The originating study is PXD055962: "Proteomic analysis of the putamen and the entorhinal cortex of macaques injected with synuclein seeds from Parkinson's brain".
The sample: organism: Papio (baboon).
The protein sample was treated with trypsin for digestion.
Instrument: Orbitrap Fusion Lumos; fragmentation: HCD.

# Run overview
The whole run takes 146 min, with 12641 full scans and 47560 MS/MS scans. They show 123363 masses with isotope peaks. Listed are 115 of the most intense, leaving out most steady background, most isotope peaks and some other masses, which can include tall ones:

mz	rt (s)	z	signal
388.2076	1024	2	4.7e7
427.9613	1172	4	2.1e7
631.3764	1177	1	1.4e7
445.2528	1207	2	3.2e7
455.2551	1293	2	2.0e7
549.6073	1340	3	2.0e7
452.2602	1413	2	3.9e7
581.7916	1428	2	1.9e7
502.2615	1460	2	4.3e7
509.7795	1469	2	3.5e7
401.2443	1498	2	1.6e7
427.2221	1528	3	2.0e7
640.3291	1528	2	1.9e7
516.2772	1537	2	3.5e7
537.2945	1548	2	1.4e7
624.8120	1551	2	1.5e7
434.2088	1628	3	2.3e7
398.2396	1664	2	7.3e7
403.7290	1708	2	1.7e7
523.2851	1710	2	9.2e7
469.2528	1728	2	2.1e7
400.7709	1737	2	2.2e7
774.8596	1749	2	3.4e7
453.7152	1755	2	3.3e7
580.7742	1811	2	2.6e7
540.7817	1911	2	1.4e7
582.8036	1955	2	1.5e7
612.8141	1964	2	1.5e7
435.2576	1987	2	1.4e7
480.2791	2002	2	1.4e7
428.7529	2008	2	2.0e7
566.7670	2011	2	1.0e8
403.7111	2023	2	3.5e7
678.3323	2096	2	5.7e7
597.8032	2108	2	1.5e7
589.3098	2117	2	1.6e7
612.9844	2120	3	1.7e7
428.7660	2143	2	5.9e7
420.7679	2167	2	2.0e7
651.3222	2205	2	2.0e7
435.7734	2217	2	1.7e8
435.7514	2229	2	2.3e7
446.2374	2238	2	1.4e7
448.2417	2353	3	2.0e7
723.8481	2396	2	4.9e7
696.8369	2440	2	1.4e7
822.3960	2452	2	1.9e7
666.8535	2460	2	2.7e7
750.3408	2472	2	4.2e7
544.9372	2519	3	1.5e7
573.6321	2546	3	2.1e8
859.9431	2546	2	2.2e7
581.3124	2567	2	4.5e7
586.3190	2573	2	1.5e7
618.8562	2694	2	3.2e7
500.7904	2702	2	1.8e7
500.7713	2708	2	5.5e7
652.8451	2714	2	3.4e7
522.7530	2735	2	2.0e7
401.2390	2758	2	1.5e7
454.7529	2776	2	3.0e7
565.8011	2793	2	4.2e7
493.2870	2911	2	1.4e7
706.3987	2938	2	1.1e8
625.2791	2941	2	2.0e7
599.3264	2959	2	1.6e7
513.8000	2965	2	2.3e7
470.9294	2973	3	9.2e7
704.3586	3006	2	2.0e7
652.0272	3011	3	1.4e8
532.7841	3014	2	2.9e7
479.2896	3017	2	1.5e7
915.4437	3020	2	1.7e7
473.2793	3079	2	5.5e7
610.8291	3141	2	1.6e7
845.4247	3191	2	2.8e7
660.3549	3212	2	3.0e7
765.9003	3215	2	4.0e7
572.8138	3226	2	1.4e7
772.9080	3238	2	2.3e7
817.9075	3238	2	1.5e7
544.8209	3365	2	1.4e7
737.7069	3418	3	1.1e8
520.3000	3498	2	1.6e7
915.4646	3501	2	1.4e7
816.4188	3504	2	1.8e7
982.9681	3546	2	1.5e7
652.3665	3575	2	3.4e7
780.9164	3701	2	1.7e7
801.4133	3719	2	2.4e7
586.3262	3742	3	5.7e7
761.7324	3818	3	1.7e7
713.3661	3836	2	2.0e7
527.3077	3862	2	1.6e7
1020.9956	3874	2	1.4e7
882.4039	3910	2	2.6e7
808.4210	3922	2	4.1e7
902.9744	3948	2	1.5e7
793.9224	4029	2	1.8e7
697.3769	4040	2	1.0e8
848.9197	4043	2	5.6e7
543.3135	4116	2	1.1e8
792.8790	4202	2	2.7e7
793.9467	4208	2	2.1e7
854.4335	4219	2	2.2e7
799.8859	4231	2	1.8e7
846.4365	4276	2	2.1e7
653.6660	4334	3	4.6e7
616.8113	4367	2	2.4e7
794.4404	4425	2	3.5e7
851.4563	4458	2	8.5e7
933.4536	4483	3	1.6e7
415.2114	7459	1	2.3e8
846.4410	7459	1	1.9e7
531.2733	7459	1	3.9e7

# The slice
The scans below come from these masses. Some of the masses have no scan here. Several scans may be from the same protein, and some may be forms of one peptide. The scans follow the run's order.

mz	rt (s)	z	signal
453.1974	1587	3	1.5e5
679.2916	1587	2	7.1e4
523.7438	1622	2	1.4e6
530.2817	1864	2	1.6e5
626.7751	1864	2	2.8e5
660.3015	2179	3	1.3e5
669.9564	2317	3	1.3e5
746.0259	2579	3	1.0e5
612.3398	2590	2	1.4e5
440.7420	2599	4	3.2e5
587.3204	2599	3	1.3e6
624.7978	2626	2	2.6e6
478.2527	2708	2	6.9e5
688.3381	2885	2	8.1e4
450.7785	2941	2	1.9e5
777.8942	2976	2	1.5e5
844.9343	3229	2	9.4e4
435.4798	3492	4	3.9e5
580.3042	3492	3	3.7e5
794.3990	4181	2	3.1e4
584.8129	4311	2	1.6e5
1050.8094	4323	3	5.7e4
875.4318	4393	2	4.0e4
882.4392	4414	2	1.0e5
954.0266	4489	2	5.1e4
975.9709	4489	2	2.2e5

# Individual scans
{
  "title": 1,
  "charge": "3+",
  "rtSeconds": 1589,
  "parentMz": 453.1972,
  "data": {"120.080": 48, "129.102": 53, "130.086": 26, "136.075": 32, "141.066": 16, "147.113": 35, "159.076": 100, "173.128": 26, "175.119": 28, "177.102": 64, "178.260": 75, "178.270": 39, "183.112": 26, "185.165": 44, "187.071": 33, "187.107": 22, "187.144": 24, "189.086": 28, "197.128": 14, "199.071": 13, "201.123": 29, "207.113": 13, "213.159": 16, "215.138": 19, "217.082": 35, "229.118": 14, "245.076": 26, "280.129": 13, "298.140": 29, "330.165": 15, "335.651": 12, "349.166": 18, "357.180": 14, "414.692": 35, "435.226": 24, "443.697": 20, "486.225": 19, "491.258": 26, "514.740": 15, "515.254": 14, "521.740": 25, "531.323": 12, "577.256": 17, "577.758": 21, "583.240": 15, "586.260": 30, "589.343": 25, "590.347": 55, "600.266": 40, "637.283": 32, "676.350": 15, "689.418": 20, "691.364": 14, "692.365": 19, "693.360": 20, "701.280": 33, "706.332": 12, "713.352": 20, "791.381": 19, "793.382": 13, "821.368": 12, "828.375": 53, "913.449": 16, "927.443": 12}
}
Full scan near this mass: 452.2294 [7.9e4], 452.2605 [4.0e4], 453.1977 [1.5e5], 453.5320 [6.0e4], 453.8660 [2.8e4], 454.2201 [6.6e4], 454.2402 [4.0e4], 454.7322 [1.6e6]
Leading candidate: DAEDVDLNHC(pam)R (strong, 90%)
Fragment assignments: a2 159.08 | y1 175.12 | b2 187.07 | y2 349.17 | y5^2 357.18 | y6^2 414.69 | y3 486.23 | y8^2 521.74 | y9-H2O^2 577.26 | y9-H2O^2 13C 577.76 | y4-NH3 583.24 | y9^2 586.26 | y4 600.27 | y5 713.35 | y6 828.38 | y7 927.44

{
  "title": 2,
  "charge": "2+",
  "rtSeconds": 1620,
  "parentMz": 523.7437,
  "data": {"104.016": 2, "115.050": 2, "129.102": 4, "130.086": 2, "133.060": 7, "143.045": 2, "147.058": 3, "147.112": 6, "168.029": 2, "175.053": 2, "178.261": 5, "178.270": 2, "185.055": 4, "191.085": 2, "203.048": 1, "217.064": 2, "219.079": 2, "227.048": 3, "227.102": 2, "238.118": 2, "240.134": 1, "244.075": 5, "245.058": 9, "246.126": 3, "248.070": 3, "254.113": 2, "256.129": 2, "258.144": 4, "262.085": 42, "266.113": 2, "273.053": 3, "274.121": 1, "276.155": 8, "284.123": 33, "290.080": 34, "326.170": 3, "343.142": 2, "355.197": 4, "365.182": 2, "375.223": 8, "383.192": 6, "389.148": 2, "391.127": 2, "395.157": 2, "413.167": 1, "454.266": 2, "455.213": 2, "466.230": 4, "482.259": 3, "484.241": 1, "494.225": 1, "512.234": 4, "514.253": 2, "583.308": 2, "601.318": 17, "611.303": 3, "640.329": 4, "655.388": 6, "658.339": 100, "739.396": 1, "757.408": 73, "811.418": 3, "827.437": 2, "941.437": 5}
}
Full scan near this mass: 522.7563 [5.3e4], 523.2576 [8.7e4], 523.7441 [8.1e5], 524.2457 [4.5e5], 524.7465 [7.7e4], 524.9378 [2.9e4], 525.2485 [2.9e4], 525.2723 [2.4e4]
Leading candidate: no reliable match

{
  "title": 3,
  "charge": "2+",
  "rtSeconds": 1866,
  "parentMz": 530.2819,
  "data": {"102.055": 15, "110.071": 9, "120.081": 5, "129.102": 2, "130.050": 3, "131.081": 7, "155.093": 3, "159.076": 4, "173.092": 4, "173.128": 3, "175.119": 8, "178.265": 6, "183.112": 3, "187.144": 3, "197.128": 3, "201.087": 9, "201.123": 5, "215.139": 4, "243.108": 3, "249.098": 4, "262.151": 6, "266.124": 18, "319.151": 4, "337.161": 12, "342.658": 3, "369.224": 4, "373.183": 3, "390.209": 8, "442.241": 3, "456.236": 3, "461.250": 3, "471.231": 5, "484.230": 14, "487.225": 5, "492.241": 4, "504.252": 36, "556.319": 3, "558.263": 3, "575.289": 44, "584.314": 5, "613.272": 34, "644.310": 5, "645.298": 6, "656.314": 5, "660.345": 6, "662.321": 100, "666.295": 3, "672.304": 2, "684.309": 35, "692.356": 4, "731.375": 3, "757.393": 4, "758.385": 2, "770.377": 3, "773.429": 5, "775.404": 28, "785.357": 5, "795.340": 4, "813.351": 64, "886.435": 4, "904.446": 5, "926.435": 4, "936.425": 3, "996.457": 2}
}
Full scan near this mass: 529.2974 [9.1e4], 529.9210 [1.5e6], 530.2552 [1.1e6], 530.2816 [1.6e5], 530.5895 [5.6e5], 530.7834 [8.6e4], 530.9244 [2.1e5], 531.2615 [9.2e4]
Leading candidate: SAQLAQWQK (strong, 90%)
Fragment assignments: y1-H2O 129.10 | a2 131.08 | b2 159.08 | y3 461.25 | y5 660.35 | y6 773.43
Further peaks fit a co-eluting peptide: HQAFEAELSANQSR [z=3] - y1 175.12 | y2 262.15 | b2 266.12 | b3 337.16 | y3 390.21 | b4 484.23 | y4 504.25 | y5 575.29 | b5 613.27 | y6 662.32 | b6 684.31 | y7 775.40 | b7 813.35 | y8 904.45 | b8 926.44

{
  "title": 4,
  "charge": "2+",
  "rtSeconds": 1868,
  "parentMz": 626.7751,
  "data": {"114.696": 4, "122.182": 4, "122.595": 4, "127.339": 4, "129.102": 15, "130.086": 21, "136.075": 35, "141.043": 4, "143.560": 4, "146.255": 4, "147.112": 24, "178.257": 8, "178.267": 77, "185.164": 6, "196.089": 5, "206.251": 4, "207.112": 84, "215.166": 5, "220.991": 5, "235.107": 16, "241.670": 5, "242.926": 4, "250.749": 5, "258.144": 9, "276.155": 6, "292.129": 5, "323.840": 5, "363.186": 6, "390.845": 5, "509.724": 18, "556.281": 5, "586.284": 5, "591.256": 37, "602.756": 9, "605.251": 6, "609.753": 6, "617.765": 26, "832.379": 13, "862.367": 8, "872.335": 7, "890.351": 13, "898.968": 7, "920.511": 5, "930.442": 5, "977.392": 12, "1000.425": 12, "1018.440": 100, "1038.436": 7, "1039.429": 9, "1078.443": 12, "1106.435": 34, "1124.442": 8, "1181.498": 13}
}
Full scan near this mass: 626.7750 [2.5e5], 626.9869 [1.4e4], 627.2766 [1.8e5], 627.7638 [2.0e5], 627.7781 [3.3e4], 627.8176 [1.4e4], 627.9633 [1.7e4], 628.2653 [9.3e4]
Leading candidate: no reliable match

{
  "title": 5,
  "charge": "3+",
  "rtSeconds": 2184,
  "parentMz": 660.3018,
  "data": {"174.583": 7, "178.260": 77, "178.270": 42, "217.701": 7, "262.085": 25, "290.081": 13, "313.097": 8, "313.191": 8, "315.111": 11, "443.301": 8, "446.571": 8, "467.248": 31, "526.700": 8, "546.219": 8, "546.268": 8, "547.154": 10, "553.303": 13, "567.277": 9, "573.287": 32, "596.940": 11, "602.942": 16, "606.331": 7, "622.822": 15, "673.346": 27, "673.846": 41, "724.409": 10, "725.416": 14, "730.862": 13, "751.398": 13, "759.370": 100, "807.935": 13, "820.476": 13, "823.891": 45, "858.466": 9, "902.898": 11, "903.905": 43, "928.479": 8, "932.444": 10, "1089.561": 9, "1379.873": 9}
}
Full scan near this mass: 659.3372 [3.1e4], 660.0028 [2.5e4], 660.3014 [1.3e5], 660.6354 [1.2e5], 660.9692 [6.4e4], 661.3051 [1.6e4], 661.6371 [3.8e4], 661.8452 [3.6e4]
Leading candidate: ATC(cam)EGDTVPDFQETRPR (very strong, 99%)
Fragment assignments: int. TC(cam) 262.09 | int. C(cam)E 290.08 | b3-H2O 315.11 | y7^2 467.25 | y9^2 573.29 | y15^3 602.94 | y10^2 622.82 | y11^2 673.35 | y11^2 13C 673.85 | y12^2 730.86 | y13^2 759.37 | y14^2 823.89 | b16^2 902.90 | y15^2 903.91

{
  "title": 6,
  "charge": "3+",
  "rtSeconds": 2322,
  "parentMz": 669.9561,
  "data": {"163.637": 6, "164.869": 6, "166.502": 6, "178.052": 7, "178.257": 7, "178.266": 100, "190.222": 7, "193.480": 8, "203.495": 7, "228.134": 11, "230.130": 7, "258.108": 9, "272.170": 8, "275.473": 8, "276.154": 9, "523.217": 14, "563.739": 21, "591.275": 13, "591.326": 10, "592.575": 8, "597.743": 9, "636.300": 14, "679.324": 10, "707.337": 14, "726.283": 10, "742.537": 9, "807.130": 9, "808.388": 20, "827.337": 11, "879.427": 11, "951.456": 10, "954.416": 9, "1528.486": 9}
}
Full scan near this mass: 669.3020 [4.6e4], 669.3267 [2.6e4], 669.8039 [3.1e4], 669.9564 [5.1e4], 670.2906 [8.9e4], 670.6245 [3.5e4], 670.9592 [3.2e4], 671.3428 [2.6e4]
Leading candidate: no confident match

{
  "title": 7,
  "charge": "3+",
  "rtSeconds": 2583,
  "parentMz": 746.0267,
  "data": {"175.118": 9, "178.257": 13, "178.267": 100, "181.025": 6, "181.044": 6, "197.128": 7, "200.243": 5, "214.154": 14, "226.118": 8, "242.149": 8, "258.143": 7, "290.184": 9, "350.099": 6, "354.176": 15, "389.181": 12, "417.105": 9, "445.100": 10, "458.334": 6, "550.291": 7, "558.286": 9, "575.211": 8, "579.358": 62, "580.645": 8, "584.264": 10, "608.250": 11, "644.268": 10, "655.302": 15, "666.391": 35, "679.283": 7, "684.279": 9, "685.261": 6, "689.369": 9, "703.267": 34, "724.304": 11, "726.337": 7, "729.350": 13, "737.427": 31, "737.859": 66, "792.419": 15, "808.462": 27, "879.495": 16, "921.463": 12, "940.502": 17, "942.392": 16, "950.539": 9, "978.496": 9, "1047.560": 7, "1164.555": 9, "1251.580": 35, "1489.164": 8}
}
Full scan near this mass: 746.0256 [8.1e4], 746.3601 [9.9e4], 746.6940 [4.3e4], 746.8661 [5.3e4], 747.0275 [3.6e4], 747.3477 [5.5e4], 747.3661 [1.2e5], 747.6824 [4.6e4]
Leading candidate: M(ox)SDPQQPAASEGAAAAASPPPLR (very strong, 99%)
Fragment assignments: y1 175.12 | y5^2 290.18 | b3 350.10 | int. PQQ 354.18 | b5 575.21 | y5 579.36 | y6 666.39 | b6-H2O 685.26 | b6 703.27 | y7 737.43 | y8 808.46 | y9 879.50 | b9 942.39 | y10 950.54

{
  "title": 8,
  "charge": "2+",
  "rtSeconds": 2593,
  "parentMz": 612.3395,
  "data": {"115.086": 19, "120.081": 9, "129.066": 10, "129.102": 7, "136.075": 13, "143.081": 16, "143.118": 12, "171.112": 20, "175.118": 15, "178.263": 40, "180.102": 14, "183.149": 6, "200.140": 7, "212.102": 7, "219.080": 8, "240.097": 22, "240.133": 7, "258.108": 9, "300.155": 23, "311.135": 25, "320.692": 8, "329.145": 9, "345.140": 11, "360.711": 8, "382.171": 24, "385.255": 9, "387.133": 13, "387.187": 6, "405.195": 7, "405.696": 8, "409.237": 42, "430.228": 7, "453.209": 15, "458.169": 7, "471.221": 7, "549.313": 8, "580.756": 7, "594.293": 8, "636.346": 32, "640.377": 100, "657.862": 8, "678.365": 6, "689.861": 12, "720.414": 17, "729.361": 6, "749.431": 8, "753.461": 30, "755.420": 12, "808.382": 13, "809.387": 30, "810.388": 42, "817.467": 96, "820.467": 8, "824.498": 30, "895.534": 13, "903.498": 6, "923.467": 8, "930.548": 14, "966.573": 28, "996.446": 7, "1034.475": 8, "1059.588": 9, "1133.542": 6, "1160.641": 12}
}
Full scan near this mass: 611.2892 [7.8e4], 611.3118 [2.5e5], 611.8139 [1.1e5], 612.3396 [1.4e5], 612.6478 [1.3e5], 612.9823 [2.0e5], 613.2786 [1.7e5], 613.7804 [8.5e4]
Leading candidate: EQAAALPPALSR (very strong, 99%)
Fragment assignments: y1 175.12 | b2-H2O 240.10 | b2 258.11 | b3-H2O 311.14 | y6^2 320.69 | b3 329.15 | b4-H2O 382.17 | b5-H2O 453.21 | b5 471.22 | y6 640.38 | y7 753.46 | y8 824.50 | y9 895.53 | y10 966.57
Further peaks fit a co-eluting peptide: AASDIAM(ox)TELPPTHPIR [z=3] - b2 143.08 | b4 345.14 | y3 385.26 | y6 720.41 | y7 817.47 | y8 930.55 | y9 1059.59 | y10 1160.64

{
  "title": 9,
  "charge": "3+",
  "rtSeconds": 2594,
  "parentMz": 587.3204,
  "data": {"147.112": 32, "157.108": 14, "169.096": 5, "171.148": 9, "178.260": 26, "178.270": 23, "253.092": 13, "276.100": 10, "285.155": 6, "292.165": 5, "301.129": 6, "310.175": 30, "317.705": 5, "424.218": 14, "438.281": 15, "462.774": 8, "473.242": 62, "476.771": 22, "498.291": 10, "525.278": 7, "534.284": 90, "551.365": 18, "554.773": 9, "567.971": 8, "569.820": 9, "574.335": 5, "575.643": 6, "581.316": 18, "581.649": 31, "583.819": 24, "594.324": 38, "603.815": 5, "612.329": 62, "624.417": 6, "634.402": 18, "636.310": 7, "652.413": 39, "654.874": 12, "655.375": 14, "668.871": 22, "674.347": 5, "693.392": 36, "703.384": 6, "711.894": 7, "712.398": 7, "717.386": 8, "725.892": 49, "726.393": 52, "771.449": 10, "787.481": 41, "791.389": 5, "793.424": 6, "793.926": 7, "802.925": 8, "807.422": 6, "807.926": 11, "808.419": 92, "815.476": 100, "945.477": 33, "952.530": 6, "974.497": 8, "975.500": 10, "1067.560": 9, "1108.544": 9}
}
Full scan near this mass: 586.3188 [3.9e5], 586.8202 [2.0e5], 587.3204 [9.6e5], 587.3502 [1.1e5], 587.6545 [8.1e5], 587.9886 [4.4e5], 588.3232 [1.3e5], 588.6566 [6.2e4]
Leading candidate: RPAILTYHDVGLNYK (very strong, 99%)
Fragment assignments: y1 147.11 | int. PA 169.10 | int. HD 253.09 | int. GLN 285.16 | y2-H2O 292.17 | int. YH 301.13 | y2 310.18 | b6-H2O^2 317.71 | y3 424.22 | b4 438.28 | y8^2 473.24 | b8^2 476.77 | b9-H2O^2 525.28 | b9^2 534.28 | b5 551.37 | y9^2 554.77 | precursor-H2O^3 581.32 | precursor-NH3^3 581.65 | b10^2 583.82 | y5 594.32 | b11-NH3^2 603.82 | b11^2 612.33 | a6 624.42 | b6-H2O 634.40 | b6 652.41 | b12^2 668.87 | y6 693.39 | b13-NH3^2 717.39 | b13^2 725.89 | b13^2 13C 726.39 | a7 787.48 | y7-NH3 791.39 | y14-H2O^2 793.42 | y14-H2O^2 13C 793.93 | b14^2 807.42 | b14^2 13C 807.93 | y7 808.42 | b7 815.48 | y8 945.48 | b8 952.53 | b9 1067.56 | y9 1108.54

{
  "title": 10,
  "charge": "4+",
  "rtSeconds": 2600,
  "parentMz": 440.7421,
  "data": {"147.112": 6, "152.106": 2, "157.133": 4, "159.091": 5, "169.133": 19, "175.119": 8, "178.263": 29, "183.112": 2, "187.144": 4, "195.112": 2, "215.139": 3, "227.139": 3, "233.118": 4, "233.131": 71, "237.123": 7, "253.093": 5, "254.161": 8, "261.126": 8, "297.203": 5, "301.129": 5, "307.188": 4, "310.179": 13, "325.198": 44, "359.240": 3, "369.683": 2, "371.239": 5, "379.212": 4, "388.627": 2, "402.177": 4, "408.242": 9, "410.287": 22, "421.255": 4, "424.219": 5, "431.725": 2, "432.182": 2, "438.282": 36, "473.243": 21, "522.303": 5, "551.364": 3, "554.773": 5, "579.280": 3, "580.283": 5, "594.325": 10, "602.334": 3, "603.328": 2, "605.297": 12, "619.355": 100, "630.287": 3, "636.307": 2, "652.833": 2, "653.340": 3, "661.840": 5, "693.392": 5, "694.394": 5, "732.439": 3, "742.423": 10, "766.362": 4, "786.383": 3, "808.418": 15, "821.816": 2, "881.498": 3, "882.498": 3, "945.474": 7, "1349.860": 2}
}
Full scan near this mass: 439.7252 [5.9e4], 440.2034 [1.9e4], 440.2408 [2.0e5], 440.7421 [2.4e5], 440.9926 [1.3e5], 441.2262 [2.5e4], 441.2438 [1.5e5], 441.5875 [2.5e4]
Same neutral mass as scan 9, at another charge and at about the same time. Shared peaks include that scan's y2, y3, y5, y6, y7, y8, y8^2 and y9^2.
Leading candidate: RPAILTYHDVGLNYK (very strong, 99%)
Fragment assignments: y1 147.11 | b2 254.16 | a3 297.20 | b3-H2O 307.19 | y2 310.18 | b3 325.20 | int. TYH 402.18 | b7^2 408.24 | a4 410.29 | b4-NH3 421.26 | y3 424.22 | b4 438.28 | y8^2 473.24 | b5 551.36 | y9^2 554.77 | y5 594.33 | b11-H2O^2 603.33 | y10^2 605.30 | y11-H2O^2 652.83 | y11-H2O^2 13C 653.34 | y11^2 661.84 | y6 693.39 | y7 808.42 | y8 945.47

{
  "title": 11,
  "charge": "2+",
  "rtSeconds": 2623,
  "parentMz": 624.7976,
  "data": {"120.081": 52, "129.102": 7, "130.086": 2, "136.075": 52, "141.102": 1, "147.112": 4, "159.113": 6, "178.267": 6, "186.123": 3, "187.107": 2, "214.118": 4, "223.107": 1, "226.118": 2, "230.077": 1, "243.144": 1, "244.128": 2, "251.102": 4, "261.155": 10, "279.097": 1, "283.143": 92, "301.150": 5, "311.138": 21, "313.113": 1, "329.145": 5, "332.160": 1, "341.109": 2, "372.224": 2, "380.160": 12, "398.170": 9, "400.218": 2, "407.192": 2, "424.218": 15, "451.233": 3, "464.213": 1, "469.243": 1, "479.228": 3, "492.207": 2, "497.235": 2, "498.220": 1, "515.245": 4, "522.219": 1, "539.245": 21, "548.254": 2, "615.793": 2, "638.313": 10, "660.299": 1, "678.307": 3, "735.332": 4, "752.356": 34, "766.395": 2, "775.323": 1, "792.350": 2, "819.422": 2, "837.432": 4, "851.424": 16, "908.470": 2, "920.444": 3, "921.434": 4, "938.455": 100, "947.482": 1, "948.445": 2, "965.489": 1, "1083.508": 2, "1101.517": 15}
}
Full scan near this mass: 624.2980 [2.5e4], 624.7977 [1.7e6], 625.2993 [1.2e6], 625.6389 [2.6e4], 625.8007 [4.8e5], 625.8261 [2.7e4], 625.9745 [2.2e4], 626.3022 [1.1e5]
Leading candidate: FYSVNVDYNK (very strong, 99%)
Fragment assignments: imm(F) 120.08 | y1-H2O 129.10 | y1-NH3 130.09 | imm(Y) 136.08 | y1 147.11 | int. SV-CO 159.11 | int. VN-CO 186.12 | int. SV 187.11 | int. VN 214.12 | int. YS-CO 223.11 | y2-H2O 243.14 | y2-NH3 244.13 | int. YS 251.10 | y2 261.16 | int. DY 279.10 | a2 283.14 | int. SVN 301.15 | b2 311.14 | int. NVD 329.15 | b3-H2O 380.16 | b3 398.17 | int. SVNV 400.22 | y3-NH3 407.19 | y3 424.22 | int. YSVN 464.21 | a4 469.24 | b4-H2O 479.23 | int. NVDY 492.21 | b4 497.24 | y4-NH3 522.22 | y4 539.25 | precursor-H2O^2 615.79 | y5 638.31 | y6-NH3 735.33 | y6 752.36 | y7 851.42 | y8-H2O 920.44 | y8-NH3 921.43 | y8 938.46 | y9-H2O 1083.51 | y9 1101.52

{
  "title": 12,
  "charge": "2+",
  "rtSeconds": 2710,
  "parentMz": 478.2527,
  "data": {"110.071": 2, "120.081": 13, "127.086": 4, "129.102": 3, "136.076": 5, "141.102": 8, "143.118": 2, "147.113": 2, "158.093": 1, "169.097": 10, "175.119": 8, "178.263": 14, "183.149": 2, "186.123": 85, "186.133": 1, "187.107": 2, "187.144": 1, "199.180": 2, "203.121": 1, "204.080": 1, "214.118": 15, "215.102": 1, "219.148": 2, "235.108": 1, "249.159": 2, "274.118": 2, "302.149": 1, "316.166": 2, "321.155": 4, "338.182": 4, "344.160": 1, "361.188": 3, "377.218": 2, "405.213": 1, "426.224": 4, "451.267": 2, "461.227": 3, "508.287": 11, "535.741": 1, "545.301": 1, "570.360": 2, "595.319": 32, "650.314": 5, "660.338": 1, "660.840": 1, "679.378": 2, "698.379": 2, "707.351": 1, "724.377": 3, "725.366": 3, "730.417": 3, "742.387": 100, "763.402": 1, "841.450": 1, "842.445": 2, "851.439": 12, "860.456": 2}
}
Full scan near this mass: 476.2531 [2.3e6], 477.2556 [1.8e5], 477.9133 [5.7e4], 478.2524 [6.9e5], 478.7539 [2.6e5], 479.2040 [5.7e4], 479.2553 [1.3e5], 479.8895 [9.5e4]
Leading candidate: NVFSGIYR (very strong, 99%)
Fragment assignments: imm(F) 120.08 | imm(Y) 136.08 | y1-NH3 158.09 | y1 175.12 | a2 186.12 | b2 214.12 | int. FS 235.11 | y2-NH3 321.16 | y2 338.18 | b3-NH3 344.16 | b3 361.19 | int. FSGI 405.21 | y3 451.27 | y4 508.29 | y5 595.32 | y6-H2O 724.38 | y6-NH3 725.37 | y6 742.39 | y7 841.45

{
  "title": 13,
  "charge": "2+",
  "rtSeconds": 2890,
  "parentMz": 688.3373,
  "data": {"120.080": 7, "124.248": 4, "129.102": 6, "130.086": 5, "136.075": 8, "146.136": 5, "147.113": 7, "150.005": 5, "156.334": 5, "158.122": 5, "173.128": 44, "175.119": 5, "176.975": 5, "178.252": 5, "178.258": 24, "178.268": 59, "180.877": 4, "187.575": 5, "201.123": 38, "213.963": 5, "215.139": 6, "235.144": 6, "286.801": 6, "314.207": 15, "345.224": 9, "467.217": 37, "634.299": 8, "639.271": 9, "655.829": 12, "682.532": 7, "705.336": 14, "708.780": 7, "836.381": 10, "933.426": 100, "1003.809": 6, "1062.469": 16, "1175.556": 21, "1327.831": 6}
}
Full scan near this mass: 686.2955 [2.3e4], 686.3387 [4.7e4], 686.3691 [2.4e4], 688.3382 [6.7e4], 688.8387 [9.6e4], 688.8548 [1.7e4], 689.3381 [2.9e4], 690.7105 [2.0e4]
Leading candidate: no confident match

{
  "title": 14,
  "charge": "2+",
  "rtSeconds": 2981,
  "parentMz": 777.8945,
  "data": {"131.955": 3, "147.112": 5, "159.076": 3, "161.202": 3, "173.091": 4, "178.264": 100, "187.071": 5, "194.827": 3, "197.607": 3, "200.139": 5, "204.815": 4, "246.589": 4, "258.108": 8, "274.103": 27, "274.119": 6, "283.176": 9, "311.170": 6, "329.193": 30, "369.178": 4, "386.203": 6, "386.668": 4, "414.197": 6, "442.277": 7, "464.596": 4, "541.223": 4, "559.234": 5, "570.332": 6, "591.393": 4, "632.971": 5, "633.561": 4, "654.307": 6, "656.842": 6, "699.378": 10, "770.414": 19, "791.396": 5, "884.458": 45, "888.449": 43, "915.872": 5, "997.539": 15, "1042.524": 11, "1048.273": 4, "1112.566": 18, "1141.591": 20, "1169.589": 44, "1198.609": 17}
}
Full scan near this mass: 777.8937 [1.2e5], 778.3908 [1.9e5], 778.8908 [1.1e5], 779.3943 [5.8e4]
Leading candidate: AEGVGPGVPGEVEMVK (strong, 90%)
Fragment assignments: y1 147.11 | a2 173.09 | b3 258.11 | a5 386.20 | b5 414.20 | y7 791.40 | y8 888.45 | y11 1141.59 | y12 1198.61

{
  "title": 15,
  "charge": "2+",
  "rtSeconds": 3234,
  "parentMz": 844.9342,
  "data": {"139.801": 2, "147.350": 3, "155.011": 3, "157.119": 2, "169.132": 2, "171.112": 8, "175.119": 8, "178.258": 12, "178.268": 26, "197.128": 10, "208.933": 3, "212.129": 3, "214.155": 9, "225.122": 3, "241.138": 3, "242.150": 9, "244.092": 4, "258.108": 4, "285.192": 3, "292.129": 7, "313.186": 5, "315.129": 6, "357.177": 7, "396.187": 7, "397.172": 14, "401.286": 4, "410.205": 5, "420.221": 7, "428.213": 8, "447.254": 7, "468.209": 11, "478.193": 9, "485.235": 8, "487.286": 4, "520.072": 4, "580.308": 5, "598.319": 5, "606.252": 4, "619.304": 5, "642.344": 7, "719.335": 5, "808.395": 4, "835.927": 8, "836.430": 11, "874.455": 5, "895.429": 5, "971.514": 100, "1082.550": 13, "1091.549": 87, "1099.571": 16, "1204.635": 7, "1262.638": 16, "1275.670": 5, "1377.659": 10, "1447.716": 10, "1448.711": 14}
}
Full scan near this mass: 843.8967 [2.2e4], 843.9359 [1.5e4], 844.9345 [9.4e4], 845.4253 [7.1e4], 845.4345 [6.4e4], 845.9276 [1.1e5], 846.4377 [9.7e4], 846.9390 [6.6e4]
Leading candidate: NLADALSGLIEEKC(cam)R (strong, 90%)
Fragment assignments: y1 175.12 | int. ADA 258.11 | b4-H2O 396.19 | b4-NH3 397.17 | b5-NH3 468.21 | b5 485.24 | b6-H2O 580.31 | b6 598.32 | precursor-H2O^2 835.93 | precursor-H2O^2 13C 836.43 | y9 1091.55 | y10 1204.64 | y11 1275.67
Further peaks fit a co-eluting peptide: IGAADYQPTEQDILR [z=2] - b2 171.11 | b3 242.15 | b4 313.19 | y3 401.29 | b5 428.21 | b7 719.34 | y8 971.51 | y9 1099.57 | y10 1262.64 | y11 1377.66

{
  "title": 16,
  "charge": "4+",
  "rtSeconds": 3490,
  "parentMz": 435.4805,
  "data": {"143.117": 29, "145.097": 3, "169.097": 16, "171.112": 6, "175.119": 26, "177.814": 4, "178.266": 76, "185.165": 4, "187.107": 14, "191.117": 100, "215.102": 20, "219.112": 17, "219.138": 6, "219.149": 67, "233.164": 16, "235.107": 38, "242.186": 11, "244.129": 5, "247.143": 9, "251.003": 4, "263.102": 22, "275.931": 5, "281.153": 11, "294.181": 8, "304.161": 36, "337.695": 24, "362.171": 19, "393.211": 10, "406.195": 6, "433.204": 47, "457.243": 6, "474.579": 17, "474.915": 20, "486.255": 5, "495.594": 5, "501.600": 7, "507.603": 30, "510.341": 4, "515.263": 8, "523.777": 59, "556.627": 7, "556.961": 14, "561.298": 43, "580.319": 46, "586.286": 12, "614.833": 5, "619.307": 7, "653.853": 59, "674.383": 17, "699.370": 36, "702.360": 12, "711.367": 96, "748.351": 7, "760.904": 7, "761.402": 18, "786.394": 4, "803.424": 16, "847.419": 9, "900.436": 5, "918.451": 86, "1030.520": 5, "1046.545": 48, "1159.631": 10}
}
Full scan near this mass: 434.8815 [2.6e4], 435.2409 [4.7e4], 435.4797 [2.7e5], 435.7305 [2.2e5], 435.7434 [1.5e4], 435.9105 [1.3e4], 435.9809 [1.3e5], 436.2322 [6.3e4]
Leading candidate: AFVDFLKDEIKEER (very strong, 99%)
Fragment assignments: y1 175.12 | int. VD-CO 187.11 | a2 191.12 | int. VD 215.10 | b2 219.11 | int. FV-CO 219.15 | int. DF-CO 235.11 | int. LK 242.19 | int. KD 244.13 | int. FV 247.14 | int. DF 263.10 | y4^2 281.15 | y2 304.16 | y5^2 337.70 | int. FVD 362.17 | y6-H2O^2 393.21 | b4 433.20 | y11^3 474.58 | y11^3 13C 474.92 | int. LKDE 486.26 | y12^3 507.60 | y8-NH3^2 515.26 | y8^2 523.78 | y13^3 556.63 | y4 561.30 | y9^2 580.32 | b11^2 653.85 | y5 674.38 | y11-H2O^2 702.36 | y11^2 711.37 | y12^2 760.90 | y6-NH3 786.39 | y6 803.42 | y7-H2O 900.44 | y7 918.45 | y8 1046.55 | y9 1159.63

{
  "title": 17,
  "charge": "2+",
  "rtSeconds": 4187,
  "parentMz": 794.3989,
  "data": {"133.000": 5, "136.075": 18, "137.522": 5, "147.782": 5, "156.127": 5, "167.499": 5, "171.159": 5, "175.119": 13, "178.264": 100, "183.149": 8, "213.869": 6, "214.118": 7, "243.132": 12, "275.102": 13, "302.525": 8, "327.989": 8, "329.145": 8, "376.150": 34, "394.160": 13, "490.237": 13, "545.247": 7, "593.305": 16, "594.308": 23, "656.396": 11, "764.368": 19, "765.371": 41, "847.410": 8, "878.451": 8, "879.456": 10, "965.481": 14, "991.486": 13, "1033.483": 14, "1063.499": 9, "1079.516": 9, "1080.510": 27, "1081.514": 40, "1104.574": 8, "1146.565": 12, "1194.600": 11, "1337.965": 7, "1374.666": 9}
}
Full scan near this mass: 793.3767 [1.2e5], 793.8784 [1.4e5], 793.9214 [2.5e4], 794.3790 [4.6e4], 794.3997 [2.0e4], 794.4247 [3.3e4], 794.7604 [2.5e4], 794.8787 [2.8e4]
Leading candidate: NVDILWQAAEIC(cam)R (strong, 90%)
Fragment assignments: y1 175.12 | b2 214.12 | b3 329.15 | y7 847.41 | y8 1033.48 | y9 1146.57 | y11 1374.67

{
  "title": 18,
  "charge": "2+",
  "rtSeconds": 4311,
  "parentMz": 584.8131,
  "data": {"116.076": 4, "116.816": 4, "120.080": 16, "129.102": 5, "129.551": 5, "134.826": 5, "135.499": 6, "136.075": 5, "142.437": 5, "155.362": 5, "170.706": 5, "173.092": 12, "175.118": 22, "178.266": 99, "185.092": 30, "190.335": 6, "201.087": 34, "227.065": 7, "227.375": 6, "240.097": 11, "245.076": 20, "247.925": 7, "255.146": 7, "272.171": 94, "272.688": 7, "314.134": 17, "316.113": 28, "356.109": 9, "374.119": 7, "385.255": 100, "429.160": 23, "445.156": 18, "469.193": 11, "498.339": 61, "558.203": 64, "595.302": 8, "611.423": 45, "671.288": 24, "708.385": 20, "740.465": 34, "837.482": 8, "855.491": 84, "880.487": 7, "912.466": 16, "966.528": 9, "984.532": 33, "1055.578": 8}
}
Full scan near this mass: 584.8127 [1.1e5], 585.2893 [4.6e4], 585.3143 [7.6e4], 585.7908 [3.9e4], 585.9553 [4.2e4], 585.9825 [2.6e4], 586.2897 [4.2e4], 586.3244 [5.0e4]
Leading candidate: (ac)-AAEDELLLPR (very strong, 99%)
Fragment assignments: int. AE-CO 173.09 | y1 175.12 | b2 185.09 | int. AE 201.09 | int. ED-H2O 227.07 | int. ED 245.08 | y2-NH3 255.15 | y2 272.17 | b3 314.13 | int. AED 316.11 | int. EDE-H2O 356.11 | int. EDE 374.12 | y3 385.26 | b4 429.16 | int. AEDE 445.16 | y4 498.34 | b5 558.20 | y5 611.42 | b6 671.29 | y6 740.47 | y7-H2O 837.48 | y7 855.49 | y8-H2O 966.53 | y8 984.53 | y9 1055.58

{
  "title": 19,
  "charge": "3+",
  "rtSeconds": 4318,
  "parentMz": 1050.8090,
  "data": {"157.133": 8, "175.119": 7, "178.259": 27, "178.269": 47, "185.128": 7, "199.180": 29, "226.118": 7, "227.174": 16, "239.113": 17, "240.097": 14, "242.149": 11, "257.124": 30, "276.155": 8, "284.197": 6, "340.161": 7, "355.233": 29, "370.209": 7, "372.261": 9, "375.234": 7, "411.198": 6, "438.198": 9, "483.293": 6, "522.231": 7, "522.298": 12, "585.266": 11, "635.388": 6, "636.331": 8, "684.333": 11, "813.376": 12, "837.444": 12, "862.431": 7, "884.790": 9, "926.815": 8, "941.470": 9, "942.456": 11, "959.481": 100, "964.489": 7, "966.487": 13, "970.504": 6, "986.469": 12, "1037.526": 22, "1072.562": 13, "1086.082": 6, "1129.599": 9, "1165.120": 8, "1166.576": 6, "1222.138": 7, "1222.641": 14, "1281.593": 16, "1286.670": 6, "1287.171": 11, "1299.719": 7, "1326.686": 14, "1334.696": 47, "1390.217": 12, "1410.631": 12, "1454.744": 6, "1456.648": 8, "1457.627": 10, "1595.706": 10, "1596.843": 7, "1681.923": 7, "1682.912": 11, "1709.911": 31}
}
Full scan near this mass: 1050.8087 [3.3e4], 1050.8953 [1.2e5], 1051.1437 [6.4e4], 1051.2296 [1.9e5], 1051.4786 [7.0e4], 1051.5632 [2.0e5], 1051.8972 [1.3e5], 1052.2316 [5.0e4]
Leading candidate: no reliable match

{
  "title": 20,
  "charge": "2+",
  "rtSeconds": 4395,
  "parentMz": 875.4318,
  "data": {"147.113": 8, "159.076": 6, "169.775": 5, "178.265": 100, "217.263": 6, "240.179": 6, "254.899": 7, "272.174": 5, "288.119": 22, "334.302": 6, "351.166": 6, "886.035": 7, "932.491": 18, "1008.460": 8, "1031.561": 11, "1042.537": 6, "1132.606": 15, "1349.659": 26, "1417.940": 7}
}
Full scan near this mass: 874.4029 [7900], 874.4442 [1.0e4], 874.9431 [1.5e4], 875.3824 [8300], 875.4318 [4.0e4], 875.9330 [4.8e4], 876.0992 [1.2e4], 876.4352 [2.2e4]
Leading candidate: SAELGC(cam)TVDEVESLIK (strong, 90%)
Fragment assignments: y1 147.11 | b2 159.08 | b3 288.12 | y8 932.49 | y9 1031.56 | y10 1132.61 | y12 1349.66

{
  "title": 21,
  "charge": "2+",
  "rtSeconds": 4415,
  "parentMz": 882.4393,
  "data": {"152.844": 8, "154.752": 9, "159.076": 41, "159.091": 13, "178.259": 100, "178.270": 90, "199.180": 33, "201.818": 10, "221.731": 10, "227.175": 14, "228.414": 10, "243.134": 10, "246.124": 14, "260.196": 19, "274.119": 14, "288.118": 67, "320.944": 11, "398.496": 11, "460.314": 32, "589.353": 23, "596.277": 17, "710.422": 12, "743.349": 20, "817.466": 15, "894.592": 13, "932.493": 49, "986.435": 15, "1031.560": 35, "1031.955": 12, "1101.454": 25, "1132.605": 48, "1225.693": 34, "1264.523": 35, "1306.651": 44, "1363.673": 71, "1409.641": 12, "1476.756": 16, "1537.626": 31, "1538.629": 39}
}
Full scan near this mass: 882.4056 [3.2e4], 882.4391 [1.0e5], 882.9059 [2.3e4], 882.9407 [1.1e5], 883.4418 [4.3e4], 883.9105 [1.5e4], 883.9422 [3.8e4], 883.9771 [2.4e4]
Against scan 20, this peptide measures about 14.02 Da heavier. Shared peaks include that scan's b2, b3, y8, y9 and y10. Moved by the same mass: that scan's y12 to 1363.67.
Leading candidate: SAELGC(pam)TVDEVESLIK (strong, 90%)
Fragment assignments: b2 159.08 | int. LI-CO 199.18 | int. LI 227.18 | int. EL 243.13 | y2 260.20 | b3 288.12 | y4 460.31 | y5 589.35 | y7 817.47 | y8 932.49 | y9 1031.56 | y10 1132.61 | y11 1306.65 | y12 1363.67 | y13 1476.76

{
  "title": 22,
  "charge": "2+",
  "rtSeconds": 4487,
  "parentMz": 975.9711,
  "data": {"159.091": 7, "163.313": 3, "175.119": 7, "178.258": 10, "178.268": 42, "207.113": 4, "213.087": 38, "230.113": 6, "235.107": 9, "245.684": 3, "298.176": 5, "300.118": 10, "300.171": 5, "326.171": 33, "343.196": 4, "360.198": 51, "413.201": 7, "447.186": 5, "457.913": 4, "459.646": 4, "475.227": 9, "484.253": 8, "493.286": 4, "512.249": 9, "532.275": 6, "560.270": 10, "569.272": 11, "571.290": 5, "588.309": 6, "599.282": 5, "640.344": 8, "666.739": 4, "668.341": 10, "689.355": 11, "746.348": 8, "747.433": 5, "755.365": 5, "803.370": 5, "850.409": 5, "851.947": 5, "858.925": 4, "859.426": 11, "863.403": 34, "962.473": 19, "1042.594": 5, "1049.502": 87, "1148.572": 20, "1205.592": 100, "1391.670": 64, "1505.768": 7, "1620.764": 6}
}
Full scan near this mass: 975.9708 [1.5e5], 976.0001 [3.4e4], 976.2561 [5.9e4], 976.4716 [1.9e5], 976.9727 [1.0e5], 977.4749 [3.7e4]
Leading candidate: FSPDLWGVSVC(pam)TIDGQR (strong, 90%)
Fragment assignments: imm(W) 159.09 | y1 175.12 | a2 207.11 | int. PD 213.09 | b2 235.11 | int. SPD 300.12 | int. LW 300.17 | int. PDL 326.17 | int. GVSV 343.20 | y3 360.20 | int. SPDL 413.20 | b4 447.19 | y4 475.23 | int. PDLW 512.25 | a5 532.28 | b5 560.27 | int. PDLWG 569.27 | y5 588.31 | int. PDLWGV 668.34 | y6 689.36 | b6 746.35 | b7 803.37 | y15-NH3^2 850.41 | y15^2 858.93 | y7 863.40 | y8 962.47 | y9 1049.50 | y10 1148.57 | y11 1205.59 | y12 1391.67

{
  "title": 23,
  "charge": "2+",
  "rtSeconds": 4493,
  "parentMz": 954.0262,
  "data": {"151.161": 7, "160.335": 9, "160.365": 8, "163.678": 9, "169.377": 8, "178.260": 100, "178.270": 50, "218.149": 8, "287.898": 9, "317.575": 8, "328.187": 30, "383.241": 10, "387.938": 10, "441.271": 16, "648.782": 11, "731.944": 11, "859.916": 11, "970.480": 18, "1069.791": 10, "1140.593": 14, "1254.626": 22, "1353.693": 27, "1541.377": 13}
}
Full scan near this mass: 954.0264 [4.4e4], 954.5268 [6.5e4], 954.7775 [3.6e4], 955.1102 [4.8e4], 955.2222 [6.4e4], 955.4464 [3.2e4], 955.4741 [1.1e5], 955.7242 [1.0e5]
Leading candidate: VLDLIVNGISINSAYTSK (strong, 90%)
Fragment assignments: b3 328.19 | b4 441.27 | y9 970.48 | y11 1140.59 | y12 1254.63 | y13 1353.69

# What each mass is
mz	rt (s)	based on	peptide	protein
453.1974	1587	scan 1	DAEDVDLNHC(pam)R	Protein phosphatase 1 regulatory subunit 7 (A0A096ND99)
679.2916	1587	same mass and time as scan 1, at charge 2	DAEDVDLNHC(pam)R	Protein phosphatase 1 regulatory subunit 7 (A0A096ND99)
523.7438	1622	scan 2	unassigned	-
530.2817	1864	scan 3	SAQLAQWQK	Cytochrome c oxidase assembly factor 3 (A0A2I3MGF0)
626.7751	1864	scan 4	unassigned	-
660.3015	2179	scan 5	ATC(cam)EGDTVPDFQETRPR	SH3GLB2
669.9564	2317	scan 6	unassigned	-
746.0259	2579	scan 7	M(ox)SDPQQPAASEGAAAAASPPPLR	VAT1
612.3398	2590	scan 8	EQAAALPPALSR	SPTBN2
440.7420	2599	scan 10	RPAILTYHDVGLNYK	NDRG2
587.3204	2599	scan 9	RPAILTYHDVGLNYK	NDRG2
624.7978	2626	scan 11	FYSVNVDYNK	Cytochrome c oxidase subunit NDUFA4 (A0A2I3NBB8)
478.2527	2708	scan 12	NVFSGIYR	ATP2B4
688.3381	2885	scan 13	unassigned	-
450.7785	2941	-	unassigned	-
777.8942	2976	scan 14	AEGVGPGVPGEVEMVK	MAPK3
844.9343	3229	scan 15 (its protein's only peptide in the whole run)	NLADALSGLIEEKC(cam)R	CTAGE family member 5 (A0A096MXN6) (rests on one peptide)
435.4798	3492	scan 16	AFVDFLKDEIKEER	C1QBP
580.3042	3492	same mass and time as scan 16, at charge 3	AFVDFLKDEIKEER	C1QBP
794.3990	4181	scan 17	NVDILWQAAEIC(cam)R	INPP4A
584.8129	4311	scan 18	(ac)-AAEDELLLPR	Immunoglobulin binding protein 1 (A0A096MT76)
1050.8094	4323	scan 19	unassigned	-
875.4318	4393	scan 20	SAELGC(cam)TVDEVESLIK	SPTBN2
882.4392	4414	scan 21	SAELGC(pam)TVDEVESLIK	SPTBN2
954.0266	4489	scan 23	VLDLIVNGISINSAYTSK	ATP2B4
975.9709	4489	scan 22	FSPDLWGVSVC(pam)TIDGQR	GLS

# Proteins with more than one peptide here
- Scans 8, 20 and 21: 2 peptides of Spectrin beta chain (SPTBN2, A0A096MRI4, Papio anubis). These scans cover residues 808-819 and 2038-2053 of its 2390 residues.
- Scans 12 and 23: 2 peptides of Calcium-transporting ATPase (ATP2B4, A0A096MSR2, Papio anubis). These scans cover residues 500-517 and 986-993 of its 1170 residues.